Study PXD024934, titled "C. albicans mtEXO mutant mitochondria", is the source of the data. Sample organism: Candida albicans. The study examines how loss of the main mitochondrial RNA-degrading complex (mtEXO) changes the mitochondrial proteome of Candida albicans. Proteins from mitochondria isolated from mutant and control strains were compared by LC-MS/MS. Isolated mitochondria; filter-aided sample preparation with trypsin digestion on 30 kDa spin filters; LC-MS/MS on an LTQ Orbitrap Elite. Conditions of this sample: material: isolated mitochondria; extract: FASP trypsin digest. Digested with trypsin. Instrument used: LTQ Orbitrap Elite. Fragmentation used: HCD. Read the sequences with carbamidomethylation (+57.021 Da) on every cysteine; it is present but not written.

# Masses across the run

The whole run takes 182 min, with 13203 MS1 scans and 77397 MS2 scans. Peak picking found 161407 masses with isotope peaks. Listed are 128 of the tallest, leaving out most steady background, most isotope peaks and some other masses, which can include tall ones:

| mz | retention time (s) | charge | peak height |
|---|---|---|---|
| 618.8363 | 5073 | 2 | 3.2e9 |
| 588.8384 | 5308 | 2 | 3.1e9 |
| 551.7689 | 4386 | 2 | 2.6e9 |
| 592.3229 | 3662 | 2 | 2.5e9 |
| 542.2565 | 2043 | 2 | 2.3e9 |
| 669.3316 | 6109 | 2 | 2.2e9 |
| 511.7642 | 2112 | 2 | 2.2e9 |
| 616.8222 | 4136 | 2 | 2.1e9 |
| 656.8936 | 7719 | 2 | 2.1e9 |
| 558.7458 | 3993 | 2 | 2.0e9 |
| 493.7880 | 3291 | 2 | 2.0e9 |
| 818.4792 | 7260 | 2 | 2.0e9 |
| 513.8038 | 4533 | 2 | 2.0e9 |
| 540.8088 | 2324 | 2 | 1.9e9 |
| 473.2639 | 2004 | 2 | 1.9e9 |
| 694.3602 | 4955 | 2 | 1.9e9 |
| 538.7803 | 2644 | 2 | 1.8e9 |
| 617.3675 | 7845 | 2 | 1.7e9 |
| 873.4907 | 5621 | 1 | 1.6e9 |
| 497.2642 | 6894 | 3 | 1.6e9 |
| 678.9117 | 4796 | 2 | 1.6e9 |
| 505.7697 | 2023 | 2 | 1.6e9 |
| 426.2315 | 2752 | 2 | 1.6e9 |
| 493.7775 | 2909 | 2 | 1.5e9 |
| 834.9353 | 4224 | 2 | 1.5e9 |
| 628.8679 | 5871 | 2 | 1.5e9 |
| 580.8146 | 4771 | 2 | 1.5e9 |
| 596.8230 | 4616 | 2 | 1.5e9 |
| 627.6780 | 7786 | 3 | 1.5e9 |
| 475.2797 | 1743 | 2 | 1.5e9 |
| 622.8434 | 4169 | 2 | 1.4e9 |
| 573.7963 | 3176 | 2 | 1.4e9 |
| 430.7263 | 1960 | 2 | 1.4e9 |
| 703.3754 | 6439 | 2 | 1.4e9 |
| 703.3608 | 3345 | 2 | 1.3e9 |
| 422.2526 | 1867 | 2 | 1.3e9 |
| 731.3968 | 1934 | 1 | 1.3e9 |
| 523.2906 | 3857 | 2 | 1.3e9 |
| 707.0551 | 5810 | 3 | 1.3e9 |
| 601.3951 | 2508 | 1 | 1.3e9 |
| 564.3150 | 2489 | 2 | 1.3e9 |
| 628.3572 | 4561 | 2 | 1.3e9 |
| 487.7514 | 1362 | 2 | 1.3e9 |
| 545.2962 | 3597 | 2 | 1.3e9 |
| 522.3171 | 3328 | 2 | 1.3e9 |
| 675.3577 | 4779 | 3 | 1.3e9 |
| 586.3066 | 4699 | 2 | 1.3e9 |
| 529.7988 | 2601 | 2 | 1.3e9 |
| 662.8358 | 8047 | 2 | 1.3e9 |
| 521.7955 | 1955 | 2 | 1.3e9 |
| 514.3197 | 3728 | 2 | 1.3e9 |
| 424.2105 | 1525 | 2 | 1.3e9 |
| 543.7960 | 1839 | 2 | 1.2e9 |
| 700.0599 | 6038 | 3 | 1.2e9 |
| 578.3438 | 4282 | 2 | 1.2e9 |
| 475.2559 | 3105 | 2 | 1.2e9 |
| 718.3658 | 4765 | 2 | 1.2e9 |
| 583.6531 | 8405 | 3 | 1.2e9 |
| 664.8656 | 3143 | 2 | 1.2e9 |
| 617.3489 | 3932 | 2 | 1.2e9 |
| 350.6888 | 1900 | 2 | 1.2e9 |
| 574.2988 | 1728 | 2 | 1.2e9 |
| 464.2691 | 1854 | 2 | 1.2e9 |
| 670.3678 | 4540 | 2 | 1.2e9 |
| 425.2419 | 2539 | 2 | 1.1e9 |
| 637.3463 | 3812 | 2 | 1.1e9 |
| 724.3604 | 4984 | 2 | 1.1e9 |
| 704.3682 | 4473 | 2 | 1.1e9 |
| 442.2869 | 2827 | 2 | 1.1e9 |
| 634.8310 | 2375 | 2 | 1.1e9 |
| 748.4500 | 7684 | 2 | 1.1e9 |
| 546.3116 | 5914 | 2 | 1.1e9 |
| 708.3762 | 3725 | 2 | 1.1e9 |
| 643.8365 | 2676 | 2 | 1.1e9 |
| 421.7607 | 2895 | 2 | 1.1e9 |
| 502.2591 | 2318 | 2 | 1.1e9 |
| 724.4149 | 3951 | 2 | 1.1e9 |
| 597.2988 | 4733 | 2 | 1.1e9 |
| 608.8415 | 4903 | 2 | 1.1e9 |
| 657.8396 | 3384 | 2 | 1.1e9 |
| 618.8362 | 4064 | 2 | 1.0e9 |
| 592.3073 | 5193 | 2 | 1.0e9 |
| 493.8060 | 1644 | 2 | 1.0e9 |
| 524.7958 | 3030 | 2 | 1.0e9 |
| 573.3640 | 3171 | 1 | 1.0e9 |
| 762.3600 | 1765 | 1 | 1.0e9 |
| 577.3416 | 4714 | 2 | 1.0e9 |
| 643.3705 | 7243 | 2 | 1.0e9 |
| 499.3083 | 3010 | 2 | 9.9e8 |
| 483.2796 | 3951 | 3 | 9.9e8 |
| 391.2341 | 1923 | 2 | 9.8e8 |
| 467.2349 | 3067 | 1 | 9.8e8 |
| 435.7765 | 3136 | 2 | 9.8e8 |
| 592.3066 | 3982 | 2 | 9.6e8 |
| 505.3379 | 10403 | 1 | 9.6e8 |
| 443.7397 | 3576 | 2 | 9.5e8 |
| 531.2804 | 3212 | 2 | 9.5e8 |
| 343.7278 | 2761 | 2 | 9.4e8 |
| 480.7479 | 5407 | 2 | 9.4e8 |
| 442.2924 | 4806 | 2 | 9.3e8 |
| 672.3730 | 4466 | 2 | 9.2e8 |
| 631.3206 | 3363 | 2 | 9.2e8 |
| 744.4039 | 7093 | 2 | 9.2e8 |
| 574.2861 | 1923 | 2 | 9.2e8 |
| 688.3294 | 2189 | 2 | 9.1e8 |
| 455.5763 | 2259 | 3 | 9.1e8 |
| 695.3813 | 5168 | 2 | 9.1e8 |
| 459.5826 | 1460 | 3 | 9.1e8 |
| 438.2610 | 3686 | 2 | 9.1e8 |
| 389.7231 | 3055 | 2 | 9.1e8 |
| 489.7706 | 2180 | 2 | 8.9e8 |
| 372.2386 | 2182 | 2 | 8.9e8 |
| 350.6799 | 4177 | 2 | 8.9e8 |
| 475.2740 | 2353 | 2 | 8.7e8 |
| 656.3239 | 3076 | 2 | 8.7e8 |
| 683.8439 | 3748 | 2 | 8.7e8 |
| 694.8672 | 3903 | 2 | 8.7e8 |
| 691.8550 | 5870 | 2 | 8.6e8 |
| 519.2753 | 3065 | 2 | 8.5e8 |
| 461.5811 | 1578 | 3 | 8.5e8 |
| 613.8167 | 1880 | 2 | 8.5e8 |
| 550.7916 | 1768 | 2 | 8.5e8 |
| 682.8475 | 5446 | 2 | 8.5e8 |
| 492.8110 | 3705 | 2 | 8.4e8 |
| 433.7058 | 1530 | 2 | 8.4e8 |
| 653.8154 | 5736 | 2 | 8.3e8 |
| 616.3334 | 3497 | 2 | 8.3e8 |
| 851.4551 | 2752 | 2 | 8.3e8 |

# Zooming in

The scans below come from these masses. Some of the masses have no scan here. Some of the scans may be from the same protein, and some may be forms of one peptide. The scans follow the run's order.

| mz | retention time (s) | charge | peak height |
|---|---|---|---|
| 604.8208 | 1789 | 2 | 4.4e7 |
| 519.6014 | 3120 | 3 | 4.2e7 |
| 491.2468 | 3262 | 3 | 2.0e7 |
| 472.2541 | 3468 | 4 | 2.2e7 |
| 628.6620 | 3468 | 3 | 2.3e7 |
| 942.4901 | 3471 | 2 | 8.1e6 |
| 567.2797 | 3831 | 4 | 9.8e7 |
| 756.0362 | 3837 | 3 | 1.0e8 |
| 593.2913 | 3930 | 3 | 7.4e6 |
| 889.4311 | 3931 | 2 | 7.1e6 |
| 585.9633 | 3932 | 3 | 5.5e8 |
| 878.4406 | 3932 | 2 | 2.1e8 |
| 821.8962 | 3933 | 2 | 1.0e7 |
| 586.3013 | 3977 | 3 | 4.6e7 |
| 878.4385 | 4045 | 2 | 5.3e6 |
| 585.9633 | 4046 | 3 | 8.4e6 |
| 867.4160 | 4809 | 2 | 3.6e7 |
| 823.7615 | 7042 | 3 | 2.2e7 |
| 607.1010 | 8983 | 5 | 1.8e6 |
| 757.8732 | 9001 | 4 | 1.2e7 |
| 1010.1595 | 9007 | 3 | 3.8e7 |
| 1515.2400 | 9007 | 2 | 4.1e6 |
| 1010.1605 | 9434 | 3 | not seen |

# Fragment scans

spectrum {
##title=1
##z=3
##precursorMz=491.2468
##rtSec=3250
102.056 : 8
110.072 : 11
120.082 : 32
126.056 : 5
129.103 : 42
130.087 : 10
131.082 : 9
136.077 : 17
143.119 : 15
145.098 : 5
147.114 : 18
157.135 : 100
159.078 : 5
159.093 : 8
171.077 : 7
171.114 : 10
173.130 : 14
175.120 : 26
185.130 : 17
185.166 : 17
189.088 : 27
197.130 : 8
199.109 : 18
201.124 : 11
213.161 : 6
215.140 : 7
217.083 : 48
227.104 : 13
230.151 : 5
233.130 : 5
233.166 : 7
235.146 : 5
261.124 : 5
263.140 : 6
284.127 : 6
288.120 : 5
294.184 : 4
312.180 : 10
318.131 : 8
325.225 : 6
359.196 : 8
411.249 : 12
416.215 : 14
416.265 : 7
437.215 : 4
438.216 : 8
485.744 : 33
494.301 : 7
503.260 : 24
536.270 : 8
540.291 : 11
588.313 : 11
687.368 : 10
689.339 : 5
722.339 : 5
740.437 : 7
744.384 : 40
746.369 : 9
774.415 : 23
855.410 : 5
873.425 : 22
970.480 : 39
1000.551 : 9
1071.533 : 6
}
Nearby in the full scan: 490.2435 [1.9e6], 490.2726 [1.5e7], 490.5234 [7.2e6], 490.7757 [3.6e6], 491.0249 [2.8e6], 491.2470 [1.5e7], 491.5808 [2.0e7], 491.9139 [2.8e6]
Top candidate: AISETPEGFEVHR [0.99]
Protein: 2-oxoglutarate dehydrogenase, mitochondrial (KGD1, A0A1D8PJ26)
Peak identities:
  102.056 imm E
  110.072 imm H
  120.082 imm F
  157.135 a2
  171.114 internal-TP-CO
  173.130 internal-IS-CO
  175.120 y1
  185.130 b2
  189.088 internal-SE-CO
  199.109 internal-TP
  201.124 internal-IS
  217.083 internal-SE
  227.104 internal-PE
  284.127 internal-PEG
  312.180 y2
  318.131 internal-SET
  411.249 y3
  437.215 y7++
  485.744 y8++
  536.270 y9++
  540.291 y4
  687.368 y5
  744.384 y6
  855.410 y7-H2O
  873.425 y7
  970.480 y8
  1071.533 y9

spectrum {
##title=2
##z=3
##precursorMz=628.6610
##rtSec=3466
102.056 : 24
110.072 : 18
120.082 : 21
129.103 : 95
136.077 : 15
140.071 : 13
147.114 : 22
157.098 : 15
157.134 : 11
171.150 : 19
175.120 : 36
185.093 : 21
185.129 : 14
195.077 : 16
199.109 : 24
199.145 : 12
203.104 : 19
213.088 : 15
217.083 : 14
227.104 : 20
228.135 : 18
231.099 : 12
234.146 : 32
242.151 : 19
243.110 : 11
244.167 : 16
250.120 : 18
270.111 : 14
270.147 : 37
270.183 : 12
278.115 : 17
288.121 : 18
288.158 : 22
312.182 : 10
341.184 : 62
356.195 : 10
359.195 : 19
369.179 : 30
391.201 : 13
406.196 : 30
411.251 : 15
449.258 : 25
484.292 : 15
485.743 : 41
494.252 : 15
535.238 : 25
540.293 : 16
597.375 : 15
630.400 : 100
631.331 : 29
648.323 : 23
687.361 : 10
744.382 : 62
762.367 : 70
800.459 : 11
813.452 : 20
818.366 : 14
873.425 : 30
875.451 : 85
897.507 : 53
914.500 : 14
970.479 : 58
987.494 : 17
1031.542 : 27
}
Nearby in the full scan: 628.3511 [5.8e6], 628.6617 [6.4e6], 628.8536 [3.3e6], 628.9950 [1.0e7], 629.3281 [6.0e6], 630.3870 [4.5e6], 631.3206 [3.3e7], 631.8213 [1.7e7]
Relative to scan 1, this peptide measures about 412.24 Da heavier. Recurring here: that scan's y2, y3, y4, y5, y6, y7, y8 and y8++. Moved by the same mass: that scan's b2 to 597.375 (b6 here).
Top candidate: KIGNAISETPEGFEVHR [0.99]
Protein: 2-oxoglutarate dehydrogenase, mitochondrial (KGD1, A0A1D8PJ26)
Peak identities:
  102.056 imm E
  110.072 imm H
  120.082 imm F
  175.120 y1
  243.110 internal-GNA
  312.182 y2
  356.195 internal-IGNA
  411.251 y3
  484.292 b5
  485.743 y8++
  540.293 y4
  597.375 b6
  687.361 y5
  744.382 y6
  813.452 b8
  873.425 y7
  914.500 b9
  970.479 y8

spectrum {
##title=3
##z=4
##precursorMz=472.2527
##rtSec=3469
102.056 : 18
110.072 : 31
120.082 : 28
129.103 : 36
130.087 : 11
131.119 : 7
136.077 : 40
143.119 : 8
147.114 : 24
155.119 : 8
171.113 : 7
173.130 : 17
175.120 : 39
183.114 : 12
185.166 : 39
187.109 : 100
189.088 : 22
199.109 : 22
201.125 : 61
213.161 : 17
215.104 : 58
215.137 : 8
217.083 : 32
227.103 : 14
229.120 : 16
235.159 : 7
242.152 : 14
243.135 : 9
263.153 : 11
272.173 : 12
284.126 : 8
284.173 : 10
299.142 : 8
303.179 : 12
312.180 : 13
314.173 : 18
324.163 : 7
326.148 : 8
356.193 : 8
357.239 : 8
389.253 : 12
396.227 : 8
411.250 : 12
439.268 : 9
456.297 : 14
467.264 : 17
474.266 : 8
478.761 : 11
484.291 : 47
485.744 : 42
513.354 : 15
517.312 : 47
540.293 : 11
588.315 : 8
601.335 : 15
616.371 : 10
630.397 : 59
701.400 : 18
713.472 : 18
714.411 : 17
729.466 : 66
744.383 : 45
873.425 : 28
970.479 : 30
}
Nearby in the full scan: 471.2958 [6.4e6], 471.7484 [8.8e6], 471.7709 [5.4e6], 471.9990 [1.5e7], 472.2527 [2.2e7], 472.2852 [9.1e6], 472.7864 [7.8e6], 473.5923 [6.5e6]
Top candidate: KIGNAISETPEGFEVHR picked at isotope +2 [0.90]
Protein: 2-oxoglutarate dehydrogenase, mitochondrial (KGD1, A0A1D8PJ26)
Peak identities:
  102.056 imm E
  110.072 imm H
  120.082 imm F
  175.120 y1
  284.126 internal-PEG
  312.180 y2
  324.163 y8+++
  356.193 internal-IGNA
  396.227 b4-NH3
  411.250 y3
  456.297 a5
  467.264 b5-NH3
  484.291 b5
  485.744 y8++
  540.293 y4
  744.383 y6
  873.425 y7
  970.479 y8

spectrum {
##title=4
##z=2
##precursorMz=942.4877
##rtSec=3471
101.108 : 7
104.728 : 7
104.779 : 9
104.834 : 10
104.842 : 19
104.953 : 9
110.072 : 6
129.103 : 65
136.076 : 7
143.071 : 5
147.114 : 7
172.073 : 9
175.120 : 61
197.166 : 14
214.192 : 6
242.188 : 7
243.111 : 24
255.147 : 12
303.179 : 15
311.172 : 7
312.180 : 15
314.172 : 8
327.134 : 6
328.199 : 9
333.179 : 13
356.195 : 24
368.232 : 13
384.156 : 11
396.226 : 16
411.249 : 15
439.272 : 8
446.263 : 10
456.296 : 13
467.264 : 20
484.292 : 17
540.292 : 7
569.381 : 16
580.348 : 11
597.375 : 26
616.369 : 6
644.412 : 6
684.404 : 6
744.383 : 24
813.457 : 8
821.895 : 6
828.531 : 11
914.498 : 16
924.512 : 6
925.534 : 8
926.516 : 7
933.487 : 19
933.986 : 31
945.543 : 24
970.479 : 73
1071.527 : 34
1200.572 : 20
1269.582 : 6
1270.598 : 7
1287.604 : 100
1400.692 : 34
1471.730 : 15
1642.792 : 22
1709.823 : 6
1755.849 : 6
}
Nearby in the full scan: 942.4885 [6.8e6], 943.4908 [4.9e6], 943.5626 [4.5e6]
Same neutral mass as scan 2, at another charge and at about the same time. Shared peaks include scan 2's b8, b9, y1, y2, y3, y4, y6 and y8.
Top candidate: KIGNAISETPEGFEVHR [0.99]
Protein: 2-oxoglutarate dehydrogenase, mitochondrial (KGD1, A0A1D8PJ26)
Peak identities:
  101.108 a1
  110.072 imm H
  172.073 internal-GN
  175.120 y1
  214.192 a2
  242.188 b2
  243.111 internal-GNA
  312.180 y2
  356.195 internal-IGNA
  396.226 b4-NH3
  411.249 y3
  456.296 a5
  467.264 b5-NH3
  484.292 b5
  540.292 y4
  569.381 a6
  580.348 b6-NH3
  597.375 b6
  684.404 b7
  744.383 y6
  813.457 b8
  821.895 y15++
  914.498 b9
  933.487 prec-H2O++
  933.986 prec-H2O++ isotope
  970.479 y8
  1071.527 y9
  1200.572 y10
  1287.604 y11
  1400.692 y12
  1471.730 y13
  1642.792 y15

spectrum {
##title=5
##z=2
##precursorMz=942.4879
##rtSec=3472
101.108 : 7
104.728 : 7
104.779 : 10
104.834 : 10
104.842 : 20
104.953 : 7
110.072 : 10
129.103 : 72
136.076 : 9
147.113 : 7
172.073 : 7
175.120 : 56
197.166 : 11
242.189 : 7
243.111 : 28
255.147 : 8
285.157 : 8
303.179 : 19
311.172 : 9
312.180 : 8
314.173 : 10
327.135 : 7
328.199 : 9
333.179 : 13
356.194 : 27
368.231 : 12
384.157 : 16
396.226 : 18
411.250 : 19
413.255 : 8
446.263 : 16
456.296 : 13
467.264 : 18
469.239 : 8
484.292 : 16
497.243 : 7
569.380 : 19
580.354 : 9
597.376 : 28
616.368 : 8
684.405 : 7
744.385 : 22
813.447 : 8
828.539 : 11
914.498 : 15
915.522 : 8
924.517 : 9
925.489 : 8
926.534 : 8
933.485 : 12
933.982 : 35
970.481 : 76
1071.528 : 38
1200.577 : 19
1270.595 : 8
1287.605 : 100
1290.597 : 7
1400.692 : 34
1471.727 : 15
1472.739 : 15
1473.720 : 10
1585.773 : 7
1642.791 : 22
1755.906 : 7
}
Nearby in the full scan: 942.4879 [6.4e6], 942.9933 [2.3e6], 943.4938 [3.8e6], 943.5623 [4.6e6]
Same neutral mass as scan 2, in a different charge state and at about the same time. Recurring here: that scan's b6, b8, b9, y1, y2, y3, y6 and y8.
Top candidate: KIGNAISETPEGFEVHR [0.99]
Protein: 2-oxoglutarate dehydrogenase, mitochondrial (KGD1, A0A1D8PJ26)
Peak identities:
  101.108 a1
  110.072 imm H
  172.073 internal-GN
  175.120 y1
  242.189 b2
  243.111 internal-GNA
  285.157 internal-IGN
  312.180 y2
  356.194 internal-IGNA
  396.226 b4-NH3
  411.250 y3
  413.255 b4
  456.296 a5
  467.264 b5-NH3
  484.292 b5
  569.380 a6
  580.354 b6-NH3
  597.376 b6
  684.405 b7
  744.385 y6
  813.447 b8
  914.498 b9
  933.485 prec-H2O++
  933.982 prec-NH3++
  970.481 y8
  1071.528 y9
  1200.577 y10
  1287.605 y11
  1400.692 y12
  1471.727 y13
  1472.739 y13 isotope
  1473.720 b14
  1585.773 y14
  1642.791 y15

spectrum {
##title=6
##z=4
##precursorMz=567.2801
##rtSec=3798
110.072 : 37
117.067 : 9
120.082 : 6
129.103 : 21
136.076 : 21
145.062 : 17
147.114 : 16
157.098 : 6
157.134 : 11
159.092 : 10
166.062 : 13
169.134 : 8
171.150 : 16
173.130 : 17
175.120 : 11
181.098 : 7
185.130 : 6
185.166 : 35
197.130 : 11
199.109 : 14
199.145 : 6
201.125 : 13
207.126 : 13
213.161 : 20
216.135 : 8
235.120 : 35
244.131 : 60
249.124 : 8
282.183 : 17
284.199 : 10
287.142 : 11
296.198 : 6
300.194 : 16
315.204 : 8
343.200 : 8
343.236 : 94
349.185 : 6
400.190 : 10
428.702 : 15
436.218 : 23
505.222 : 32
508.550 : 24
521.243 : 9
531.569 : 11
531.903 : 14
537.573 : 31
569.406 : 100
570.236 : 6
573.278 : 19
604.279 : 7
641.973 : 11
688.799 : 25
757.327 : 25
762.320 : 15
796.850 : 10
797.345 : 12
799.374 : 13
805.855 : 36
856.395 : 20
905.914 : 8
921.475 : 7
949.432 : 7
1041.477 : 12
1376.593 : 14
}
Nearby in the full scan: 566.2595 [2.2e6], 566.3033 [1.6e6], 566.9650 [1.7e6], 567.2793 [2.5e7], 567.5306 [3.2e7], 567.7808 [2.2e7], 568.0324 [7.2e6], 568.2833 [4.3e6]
Top candidate: SGVVLSLPHGYDGQGPEHSSSR [0.99]
Protein: 2-oxoglutarate dehydrogenase, mitochondrial (KGD1, A0A1D8PJ26)
Peak identities:
  110.072 imm H
  117.067 a2
  129.103 internal-GV-CO
  136.076 imm Y
  145.062 b2
  157.098 internal-GV
  171.150 internal-VV-CO
  173.130 internal-LS-CO
  175.120 y1
  185.166 internal-VL-CO
  199.145 internal-VV
  201.125 internal-LS
  207.126 internal-PH-CO
  213.161 internal-VL
  216.135 a3
  235.120 internal-PH
  244.131 b3
  282.183 internal-VLS-H2O
  287.142 y5++
  300.194 internal-VLS
  315.204 a4
  343.200 b4
  349.185 y3
  400.190 y7++
  428.702 y8++
  436.218 y4
  505.222 y14+++
  521.243 y10++
  537.573 y15+++
  570.236 internal-PHGYD
  573.278 y5
  604.279 y17+++
  641.973 y18+++
  688.799 y13++
  757.327 y14++
  796.850 y15-H2O++
  797.345 y15-NH3++
  799.374 y7
  805.855 y15++
  856.395 y8
  905.914 y17++
  1041.477 y10
  1376.593 y13

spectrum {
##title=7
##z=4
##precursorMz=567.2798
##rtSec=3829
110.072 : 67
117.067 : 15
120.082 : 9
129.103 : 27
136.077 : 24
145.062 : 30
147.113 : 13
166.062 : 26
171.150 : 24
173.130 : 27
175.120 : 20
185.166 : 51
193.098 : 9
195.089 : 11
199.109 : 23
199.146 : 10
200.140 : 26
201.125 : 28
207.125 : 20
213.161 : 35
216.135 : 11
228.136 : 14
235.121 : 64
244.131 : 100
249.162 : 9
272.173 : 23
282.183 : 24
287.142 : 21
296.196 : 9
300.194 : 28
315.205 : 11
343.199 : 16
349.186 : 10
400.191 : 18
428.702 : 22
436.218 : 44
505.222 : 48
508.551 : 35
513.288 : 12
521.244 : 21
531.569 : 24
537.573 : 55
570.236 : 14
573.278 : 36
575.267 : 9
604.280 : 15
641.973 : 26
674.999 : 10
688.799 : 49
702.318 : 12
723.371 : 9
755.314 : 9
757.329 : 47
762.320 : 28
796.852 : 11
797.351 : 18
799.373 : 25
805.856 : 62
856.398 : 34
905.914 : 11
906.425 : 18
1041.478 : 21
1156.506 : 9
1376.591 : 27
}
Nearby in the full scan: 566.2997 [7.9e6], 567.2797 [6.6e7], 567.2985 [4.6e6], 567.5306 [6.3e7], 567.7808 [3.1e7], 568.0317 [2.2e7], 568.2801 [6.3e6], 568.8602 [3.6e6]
Same precursor as scan 6. Shared peaks include that scan's y13++, y14++, y14+++, y15++, y15+++, y17++, y17+++ and y18+++.
Top candidate: SGVVLSLPHGYDGQGPEHSSSR [0.99]
Protein: 2-oxoglutarate dehydrogenase, mitochondrial (KGD1, A0A1D8PJ26)
Peak identities:
  110.072 imm H
  117.067 a2
  136.077 imm Y
  145.062 b2
  171.150 internal-VV-CO
  173.130 internal-LS-CO
  175.120 y1
  185.166 internal-VL-CO
  195.089 internal-HG
  199.146 internal-VV
  201.125 internal-LS
  207.125 internal-PH-CO
  213.161 internal-VL
  216.135 a3
  235.121 internal-PH
  244.131 b3
  282.183 internal-VLS-H2O
  287.142 y5++
  300.194 internal-VLS
  315.205 a4
  343.199 b4
  349.186 y3
  400.191 y7++
  428.702 y8++
  436.218 y4
  505.222 y14+++
  521.244 y10++
  537.573 y15+++
  570.236 internal-PHGYD
  573.278 y5
  575.267 y16+++
  604.280 y17+++
  641.973 y18+++
  674.999 y19+++
  688.799 y13++
  702.318 y6
  757.329 y14++
  796.852 y15-H2O++
  797.351 y15-H2O++ isotope
  799.373 y7
  805.856 y15++
  856.398 y8
  905.914 y17++
  1041.478 y10
  1156.506 y11
  1376.591 y13

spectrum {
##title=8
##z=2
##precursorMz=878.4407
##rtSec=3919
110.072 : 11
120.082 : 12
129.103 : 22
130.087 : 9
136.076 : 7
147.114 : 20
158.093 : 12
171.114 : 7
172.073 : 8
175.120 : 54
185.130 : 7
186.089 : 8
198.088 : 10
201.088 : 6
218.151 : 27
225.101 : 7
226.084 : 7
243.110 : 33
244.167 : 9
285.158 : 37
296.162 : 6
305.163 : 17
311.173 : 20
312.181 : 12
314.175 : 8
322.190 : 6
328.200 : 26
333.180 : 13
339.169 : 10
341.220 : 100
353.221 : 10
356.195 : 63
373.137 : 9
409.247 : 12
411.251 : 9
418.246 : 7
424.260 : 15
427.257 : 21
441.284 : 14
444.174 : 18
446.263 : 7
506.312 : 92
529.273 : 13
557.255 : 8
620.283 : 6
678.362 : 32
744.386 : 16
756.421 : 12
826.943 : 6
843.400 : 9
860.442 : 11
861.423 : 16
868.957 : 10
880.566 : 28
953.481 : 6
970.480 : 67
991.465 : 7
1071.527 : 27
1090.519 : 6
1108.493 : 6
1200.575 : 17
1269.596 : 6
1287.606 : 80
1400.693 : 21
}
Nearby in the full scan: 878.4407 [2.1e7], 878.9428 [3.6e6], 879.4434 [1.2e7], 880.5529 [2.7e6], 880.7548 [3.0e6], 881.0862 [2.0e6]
Relative to scan 4, this peptide measures about 128.09 Da lighter. Shared peaks include scan 4's y2, y3, y6, y8, y9, y10, y11 and y12. Moved by the same mass: that scan's b5 to 356.195 (b4 here).
Top candidate: IGNAISETPEGFEVHR [0.99]
Protein: 2-oxoglutarate dehydrogenase, mitochondrial (KGD1, A0A1D8PJ26)
Peak identities:
  110.072 imm H
  120.082 imm F
  158.093 y1-NH3
  171.114 b2
  175.120 y1
  243.110 internal-GNA
  285.158 b3
  312.181 y2
  328.200 a4
  339.169 b4-NH3
  356.195 b4
  411.251 y3
  744.386 y6
  970.480 y8
  1071.527 y9
  1200.575 y10
  1269.596 y11-H2O
  1287.606 y11
  1400.693 y12

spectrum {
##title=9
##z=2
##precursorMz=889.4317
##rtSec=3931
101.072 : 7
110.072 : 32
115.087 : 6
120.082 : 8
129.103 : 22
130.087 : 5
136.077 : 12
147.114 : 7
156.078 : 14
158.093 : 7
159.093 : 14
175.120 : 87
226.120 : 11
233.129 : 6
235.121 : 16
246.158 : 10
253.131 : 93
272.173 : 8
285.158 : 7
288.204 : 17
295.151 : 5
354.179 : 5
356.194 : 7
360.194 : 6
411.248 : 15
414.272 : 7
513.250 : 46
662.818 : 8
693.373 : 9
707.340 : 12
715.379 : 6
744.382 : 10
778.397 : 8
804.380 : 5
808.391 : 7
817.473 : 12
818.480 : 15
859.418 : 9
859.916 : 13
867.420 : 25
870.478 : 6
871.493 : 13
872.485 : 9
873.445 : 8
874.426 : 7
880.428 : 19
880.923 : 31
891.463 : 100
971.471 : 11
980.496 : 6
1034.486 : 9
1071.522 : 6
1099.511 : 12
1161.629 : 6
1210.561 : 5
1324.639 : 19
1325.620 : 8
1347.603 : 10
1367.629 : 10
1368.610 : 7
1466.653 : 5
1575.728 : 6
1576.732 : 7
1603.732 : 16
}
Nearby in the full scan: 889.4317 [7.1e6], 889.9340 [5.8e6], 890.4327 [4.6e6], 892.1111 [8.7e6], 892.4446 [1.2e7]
Against scan 8, this peptide measures about 21.98 Da heavier. The peaks in common include that scan's b3, b4, y1, y3, y6 and y9.
Top candidate: IGNAISETPEGFEVHR with a sodium ion in place of a proton (+21.982 Da) (unlocalised) [0.90]
Protein: 2-oxoglutarate dehydrogenase, mitochondrial (KGD1, A0A1D8PJ26)
Peak identities:
  110.072 imm H
  120.082 imm F
  158.093 y1-NH3
  175.120 y1
  285.158 b3
  295.151 y2-NH3
  356.194 b4
  411.248 y3
  513.250 internal-FEVH
  707.340 b7
  744.382 y6
  804.380 y14++
  808.391 b8
  880.428 prec-H2O++
  880.923 prec-NH3++
  1034.486 b10
  1071.522 y9
  1367.629 b13
  1603.732 b15

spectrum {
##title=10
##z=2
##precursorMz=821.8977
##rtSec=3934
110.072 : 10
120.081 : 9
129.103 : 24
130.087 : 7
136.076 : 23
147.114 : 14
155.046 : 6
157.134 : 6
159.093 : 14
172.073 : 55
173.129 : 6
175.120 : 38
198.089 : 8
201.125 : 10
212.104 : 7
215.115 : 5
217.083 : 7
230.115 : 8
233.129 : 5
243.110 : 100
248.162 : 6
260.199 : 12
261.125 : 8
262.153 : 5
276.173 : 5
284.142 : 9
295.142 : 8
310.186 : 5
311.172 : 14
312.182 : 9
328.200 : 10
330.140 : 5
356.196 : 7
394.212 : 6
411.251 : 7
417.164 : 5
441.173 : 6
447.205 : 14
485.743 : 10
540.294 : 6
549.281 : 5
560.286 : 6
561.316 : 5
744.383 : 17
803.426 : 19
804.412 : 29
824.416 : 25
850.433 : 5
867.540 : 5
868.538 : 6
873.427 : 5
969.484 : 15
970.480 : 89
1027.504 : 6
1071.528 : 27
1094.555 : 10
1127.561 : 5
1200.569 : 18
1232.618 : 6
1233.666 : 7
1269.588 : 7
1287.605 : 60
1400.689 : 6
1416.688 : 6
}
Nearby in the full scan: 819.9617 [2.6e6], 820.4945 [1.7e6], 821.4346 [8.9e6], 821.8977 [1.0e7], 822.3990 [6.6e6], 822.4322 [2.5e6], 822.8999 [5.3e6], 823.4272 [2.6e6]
Against scan 8, the neutral mass is about 113.09 Da lighter. The two peak together, so the shorter may have broken off the longer in the ion source. The peaks in common include that scan's y2, y3, y6, y8, y9, y10, y11 and y12. Shifted by that mass: that scan's b3 to 172.073 (b2 here), b4 to 243.110 (b3 here).
Top candidate: GNAISETPEGFEVHR [0.99]
Protein: 2-oxoglutarate dehydrogenase, mitochondrial (KGD1, A0A1D8PJ26)
Peak identities:
  110.072 imm H
  120.081 imm F
  155.046 b2-NH3
  172.073 b2
  173.129 internal-IS-CO
  175.120 y1
  201.125 internal-IS
  215.115 a3
  217.083 internal-SE
  243.110 b3
  312.182 y2
  328.200 a4
  356.196 b4
  411.251 y3
  485.743 y8++
  540.294 y4
  744.383 y6
  873.427 y7
  970.480 y8
  1071.528 y9
  1200.569 y10
  1269.588 y11-H2O
  1287.605 y11
  1400.689 y12

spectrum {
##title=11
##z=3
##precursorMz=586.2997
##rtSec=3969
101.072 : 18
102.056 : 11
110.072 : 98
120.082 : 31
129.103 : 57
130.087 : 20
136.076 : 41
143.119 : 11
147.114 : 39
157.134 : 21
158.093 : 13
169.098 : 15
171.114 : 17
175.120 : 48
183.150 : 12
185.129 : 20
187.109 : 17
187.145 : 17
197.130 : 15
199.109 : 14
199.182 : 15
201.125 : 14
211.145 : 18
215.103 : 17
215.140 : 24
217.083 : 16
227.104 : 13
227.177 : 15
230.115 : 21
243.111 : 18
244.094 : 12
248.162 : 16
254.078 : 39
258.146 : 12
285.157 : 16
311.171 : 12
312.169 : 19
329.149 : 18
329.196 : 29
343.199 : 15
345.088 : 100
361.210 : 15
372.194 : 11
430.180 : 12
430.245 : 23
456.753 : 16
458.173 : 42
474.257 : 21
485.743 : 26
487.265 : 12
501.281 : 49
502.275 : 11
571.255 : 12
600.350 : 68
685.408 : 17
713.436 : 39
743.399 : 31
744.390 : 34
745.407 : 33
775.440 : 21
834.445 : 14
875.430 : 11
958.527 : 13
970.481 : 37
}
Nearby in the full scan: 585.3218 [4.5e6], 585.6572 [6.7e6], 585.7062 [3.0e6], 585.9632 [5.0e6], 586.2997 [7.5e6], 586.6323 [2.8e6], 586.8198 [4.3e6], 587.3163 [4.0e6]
Top candidate: IGNAISETPEGFEVHR picked at isotope +1 [0.45]
Protein: 2-oxoglutarate dehydrogenase, mitochondrial (KGD1, A0A1D8PJ26), if the peptide is right
Peak identities:
  102.056 imm E
  110.072 imm H
  120.082 imm F
  143.119 a2
  158.093 y1-NH3
  171.114 b2
  175.120 y1
  243.111 internal-GNA
  285.157 b3
  485.743 y8++
  744.390 y6
  970.481 y8

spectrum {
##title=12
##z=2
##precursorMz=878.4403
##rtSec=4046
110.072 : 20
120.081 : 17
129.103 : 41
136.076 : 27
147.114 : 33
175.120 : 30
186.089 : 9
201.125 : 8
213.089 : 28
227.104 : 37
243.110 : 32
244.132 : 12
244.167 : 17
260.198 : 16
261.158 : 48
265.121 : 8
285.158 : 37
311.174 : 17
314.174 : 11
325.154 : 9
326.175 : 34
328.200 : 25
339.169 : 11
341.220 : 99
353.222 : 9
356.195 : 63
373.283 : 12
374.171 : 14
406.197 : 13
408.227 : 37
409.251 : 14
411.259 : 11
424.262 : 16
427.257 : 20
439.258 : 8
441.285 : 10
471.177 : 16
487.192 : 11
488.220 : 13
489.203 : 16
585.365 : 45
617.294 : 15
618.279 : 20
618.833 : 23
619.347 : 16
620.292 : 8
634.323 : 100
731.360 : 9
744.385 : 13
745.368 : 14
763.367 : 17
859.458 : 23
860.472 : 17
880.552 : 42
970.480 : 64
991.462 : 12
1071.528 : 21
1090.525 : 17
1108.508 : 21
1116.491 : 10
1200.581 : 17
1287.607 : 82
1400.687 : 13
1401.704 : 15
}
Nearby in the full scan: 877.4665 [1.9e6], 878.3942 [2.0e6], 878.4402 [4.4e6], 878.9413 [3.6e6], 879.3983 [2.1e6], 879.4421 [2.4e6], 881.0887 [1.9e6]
The same precursor as scan 8, but 2 min later. Recurring here: scan 8's b4, y1, y6, y8, y9, y10, y11 and y12.
Top candidate: IGNAISETPEGFEVHR [0.99]
Protein: 2-oxoglutarate dehydrogenase, mitochondrial (KGD1, A0A1D8PJ26)
Peak identities:
  110.072 imm H
  120.081 imm F
  175.120 y1
  243.110 internal-GNA
  285.158 b3
  328.200 a4
  339.169 b4-NH3
  356.195 b4
  744.385 y6
  970.480 y8
  1071.528 y9
  1200.581 y10
  1287.607 y11
  1400.687 y12

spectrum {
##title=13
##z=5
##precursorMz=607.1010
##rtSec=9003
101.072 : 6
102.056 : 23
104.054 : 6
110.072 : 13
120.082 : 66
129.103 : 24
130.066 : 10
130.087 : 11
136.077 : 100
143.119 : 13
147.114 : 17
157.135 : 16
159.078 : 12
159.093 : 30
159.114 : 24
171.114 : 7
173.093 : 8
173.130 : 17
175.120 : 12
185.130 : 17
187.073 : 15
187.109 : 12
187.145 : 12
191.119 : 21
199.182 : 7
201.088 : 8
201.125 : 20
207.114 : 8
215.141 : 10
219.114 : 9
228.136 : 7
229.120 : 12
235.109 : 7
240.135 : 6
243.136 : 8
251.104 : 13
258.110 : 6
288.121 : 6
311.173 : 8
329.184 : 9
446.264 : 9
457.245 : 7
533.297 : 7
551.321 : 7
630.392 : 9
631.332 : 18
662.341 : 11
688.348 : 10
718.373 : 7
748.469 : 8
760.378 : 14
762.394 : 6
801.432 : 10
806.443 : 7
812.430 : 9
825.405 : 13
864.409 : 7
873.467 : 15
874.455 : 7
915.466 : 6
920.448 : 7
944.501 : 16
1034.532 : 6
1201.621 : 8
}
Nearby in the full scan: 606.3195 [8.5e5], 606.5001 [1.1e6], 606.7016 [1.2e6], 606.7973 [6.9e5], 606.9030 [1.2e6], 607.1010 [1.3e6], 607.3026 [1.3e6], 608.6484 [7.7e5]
Top candidate: SVETGEGIDYATGEALAYGSLALEGYHVR picked at isotope +3 [0.90]
Protein: 2-oxoglutarate dehydrogenase, mitochondrial (KGD1, A0A1D8PJ26)
Peak identities:
  102.056 imm E
  110.072 imm H
  136.077 imm Y
  159.114 a2
  175.120 y1
  187.109 b2
  258.110 internal-GEA
  288.121 internal-ETG
  329.184 internal-GSLA
  631.332 y5
  718.373 y13++
  760.378 y6
  801.432 y15-H2O++
  873.467 y7
  944.501 y8
  1201.621 y11

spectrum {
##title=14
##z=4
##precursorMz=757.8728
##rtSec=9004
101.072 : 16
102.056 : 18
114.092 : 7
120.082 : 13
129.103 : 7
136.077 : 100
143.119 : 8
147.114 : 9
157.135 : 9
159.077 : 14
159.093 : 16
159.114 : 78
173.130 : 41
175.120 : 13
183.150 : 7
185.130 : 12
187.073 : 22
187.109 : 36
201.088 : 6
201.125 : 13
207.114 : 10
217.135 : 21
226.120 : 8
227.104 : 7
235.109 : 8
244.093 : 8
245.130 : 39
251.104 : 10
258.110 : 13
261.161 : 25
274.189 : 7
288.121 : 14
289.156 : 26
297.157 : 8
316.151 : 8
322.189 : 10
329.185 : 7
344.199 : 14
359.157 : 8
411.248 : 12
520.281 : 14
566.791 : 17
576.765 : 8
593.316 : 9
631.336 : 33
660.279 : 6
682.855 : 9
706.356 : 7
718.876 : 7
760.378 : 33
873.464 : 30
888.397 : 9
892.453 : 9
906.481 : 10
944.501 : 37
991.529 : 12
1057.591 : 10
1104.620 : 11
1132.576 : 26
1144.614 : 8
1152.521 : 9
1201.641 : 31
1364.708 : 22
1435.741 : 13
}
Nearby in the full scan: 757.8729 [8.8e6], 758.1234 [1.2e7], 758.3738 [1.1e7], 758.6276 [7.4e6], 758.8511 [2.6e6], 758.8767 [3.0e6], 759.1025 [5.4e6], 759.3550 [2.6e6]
Top candidate: SVETGEGIDYATGEALAYGSLALEGYHVR [0.99]
Protein: 2-oxoglutarate dehydrogenase, mitochondrial (KGD1, A0A1D8PJ26)
Peak identities:
  102.056 imm E
  136.077 imm Y
  157.135 internal-AL-CO
  159.077 internal-TG
  159.114 a2
  173.130 internal-SL-CO
  175.120 y1
  185.130 internal-AL
  187.073 internal-GE
  187.109 b2
  201.088 internal-EA
  201.125 internal-SL
  207.114 internal-YA-CO
  235.109 internal-YA
  244.093 internal-GEG
  258.110 internal-GEA
  274.189 y2
  288.121 internal-ETG
  316.151 b3
  329.185 internal-GSLA
  359.157 internal-ATGE
  411.248 y3
  631.336 y5
  682.855 y12++
  760.378 y6
  873.464 y7
  888.397 b9
  944.501 y8
  1057.591 y9
  1144.614 y10
  1201.641 y11
  1364.708 y12
  1435.741 y13

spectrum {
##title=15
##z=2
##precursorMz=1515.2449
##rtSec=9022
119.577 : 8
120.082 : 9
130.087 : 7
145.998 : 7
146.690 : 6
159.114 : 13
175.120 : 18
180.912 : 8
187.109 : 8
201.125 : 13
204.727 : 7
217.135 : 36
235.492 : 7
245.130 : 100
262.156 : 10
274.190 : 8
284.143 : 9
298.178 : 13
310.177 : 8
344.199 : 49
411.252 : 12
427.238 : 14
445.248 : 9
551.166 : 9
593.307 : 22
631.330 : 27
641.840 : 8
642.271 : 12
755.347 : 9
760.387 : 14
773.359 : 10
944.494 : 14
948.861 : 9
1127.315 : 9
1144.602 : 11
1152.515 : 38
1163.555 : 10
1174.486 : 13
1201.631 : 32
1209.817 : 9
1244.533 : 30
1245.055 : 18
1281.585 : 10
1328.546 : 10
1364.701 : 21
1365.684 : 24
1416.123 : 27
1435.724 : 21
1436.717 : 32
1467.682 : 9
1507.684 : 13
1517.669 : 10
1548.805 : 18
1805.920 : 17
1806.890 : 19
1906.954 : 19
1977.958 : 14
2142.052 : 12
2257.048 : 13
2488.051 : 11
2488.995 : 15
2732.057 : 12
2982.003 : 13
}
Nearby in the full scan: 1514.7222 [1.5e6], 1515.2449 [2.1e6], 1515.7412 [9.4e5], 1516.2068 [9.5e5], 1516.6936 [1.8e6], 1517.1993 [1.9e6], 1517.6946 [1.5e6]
Top candidate: SVETGEGIDYATGEALAYGSLALEGYHVR picked at isotope +1 [0.99]
Protein: 2-oxoglutarate dehydrogenase, mitochondrial (KGD1, A0A1D8PJ26)
Peak identities:
  159.114 a2
  175.120 y1
  187.109 b2
  274.190 y2
  411.252 y3
  631.330 y5
  642.271 b7-H2O
  755.347 b8-H2O
  760.387 y6
  773.359 b8
  944.494 y8
  1144.602 y10
  1201.631 y11
  1364.701 y12
  1435.724 y13
  1436.717 y13 isotope
  1548.805 y14
  1805.920 y17
  1906.954 y18

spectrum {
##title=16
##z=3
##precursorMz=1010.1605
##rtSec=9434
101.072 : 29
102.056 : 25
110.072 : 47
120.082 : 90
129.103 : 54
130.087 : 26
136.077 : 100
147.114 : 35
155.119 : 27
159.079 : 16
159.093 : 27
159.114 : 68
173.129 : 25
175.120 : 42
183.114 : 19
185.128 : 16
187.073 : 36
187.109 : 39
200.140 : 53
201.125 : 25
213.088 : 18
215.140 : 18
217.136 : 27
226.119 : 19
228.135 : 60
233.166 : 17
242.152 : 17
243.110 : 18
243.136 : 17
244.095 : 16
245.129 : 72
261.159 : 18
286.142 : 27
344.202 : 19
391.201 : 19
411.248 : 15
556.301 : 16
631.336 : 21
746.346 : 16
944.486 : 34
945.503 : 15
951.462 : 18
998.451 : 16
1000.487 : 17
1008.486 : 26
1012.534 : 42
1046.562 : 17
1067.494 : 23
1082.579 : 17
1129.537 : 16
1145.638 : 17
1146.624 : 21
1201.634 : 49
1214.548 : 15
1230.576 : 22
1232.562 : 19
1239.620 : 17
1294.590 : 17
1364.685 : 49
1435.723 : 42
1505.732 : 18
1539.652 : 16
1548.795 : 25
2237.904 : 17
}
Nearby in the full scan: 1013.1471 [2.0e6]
The same neutral mass as scan 14, at another charge, but 7 min later. Recurring here: that scan's b2, y1, y3, y5, y8, y11, y12 and y13.
Top candidate: SVETGEGIDYATGEALAYGSLALEGYHVR [0.90]
Protein: 2-oxoglutarate dehydrogenase, mitochondrial (KGD1, A0A1D8PJ26)
Peak identities:
  102.056 imm E
  110.072 imm H
  136.077 imm Y
  159.114 a2
  175.120 y1
  187.109 b2
  244.095 internal-GEG
  286.142 internal-GID
  411.248 y3
  556.301 y4-H2O
  631.336 y5
  944.486 y8
  1201.634 y11
  1364.685 y12
  1435.723 y13
  1548.795 y14

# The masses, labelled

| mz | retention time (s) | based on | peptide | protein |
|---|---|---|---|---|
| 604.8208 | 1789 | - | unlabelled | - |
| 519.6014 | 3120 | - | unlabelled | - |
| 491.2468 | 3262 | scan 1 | AISETPEGFEVHR | KGD1 |
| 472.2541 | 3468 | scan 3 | KIGNAISETPEGFEVHR picked at isotope +2 | KGD1 |
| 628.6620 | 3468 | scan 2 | KIGNAISETPEGFEVHR | KGD1 |
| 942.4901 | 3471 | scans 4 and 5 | KIGNAISETPEGFEVHR | KGD1 |
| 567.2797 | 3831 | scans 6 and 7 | SGVVLSLPHGYDGQGPEHSSSR | KGD1 |
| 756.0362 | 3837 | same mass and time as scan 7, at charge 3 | SGVVLSLPHGYDGQGPEHSSSR | KGD1 |
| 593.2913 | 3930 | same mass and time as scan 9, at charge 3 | IGNAISETPEGFEVHR plus a sodium ion in place of a proton (+21.982 Da), site not determined | KGD1 |
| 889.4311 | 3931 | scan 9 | IGNAISETPEGFEVHR with a sodium ion in place of a proton (+21.982 Da); the site is not settled | KGD1 |
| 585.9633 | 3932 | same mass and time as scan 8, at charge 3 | IGNAISETPEGFEVHR | KGD1 |
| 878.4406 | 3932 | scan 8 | IGNAISETPEGFEVHR | KGD1 |
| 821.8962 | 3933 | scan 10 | GNAISETPEGFEVHR | KGD1 |
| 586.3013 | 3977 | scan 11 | IGNAISETPEGFEVHR picked at isotope +1 (only a guess) | KGD1, if the peptide is right |
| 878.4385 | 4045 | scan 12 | IGNAISETPEGFEVHR | KGD1 |
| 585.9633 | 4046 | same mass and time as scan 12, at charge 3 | IGNAISETPEGFEVHR | KGD1 |
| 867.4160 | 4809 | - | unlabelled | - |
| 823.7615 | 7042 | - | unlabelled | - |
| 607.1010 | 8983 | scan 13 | SVETGEGIDYATGEALAYGSLALEGYHVR picked at isotope +3 | KGD1 |
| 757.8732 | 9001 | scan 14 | SVETGEGIDYATGEALAYGSLALEGYHVR | KGD1 |
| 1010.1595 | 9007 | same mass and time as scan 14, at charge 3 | SVETGEGIDYATGEALAYGSLALEGYHVR | KGD1 |
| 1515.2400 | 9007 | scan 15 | SVETGEGIDYATGEALAYGSLALEGYHVR picked at isotope +1 | KGD1 |
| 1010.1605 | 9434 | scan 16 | SVETGEGIDYATGEALAYGSLALEGYHVR | KGD1 |

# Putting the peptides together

- Scans 1, 2, 3, 4, 5, 6, 7, 8, 9, 10, 12, 13, 14, 15 and 16: 6 peptides of 2-oxoglutarate dehydrogenase, mitochondrial (KGD1, A0A1D8PJ26). These scans cover residues 598-614, 626-654 and 754-775 of its 996 residues. Scan 11 may belong here too.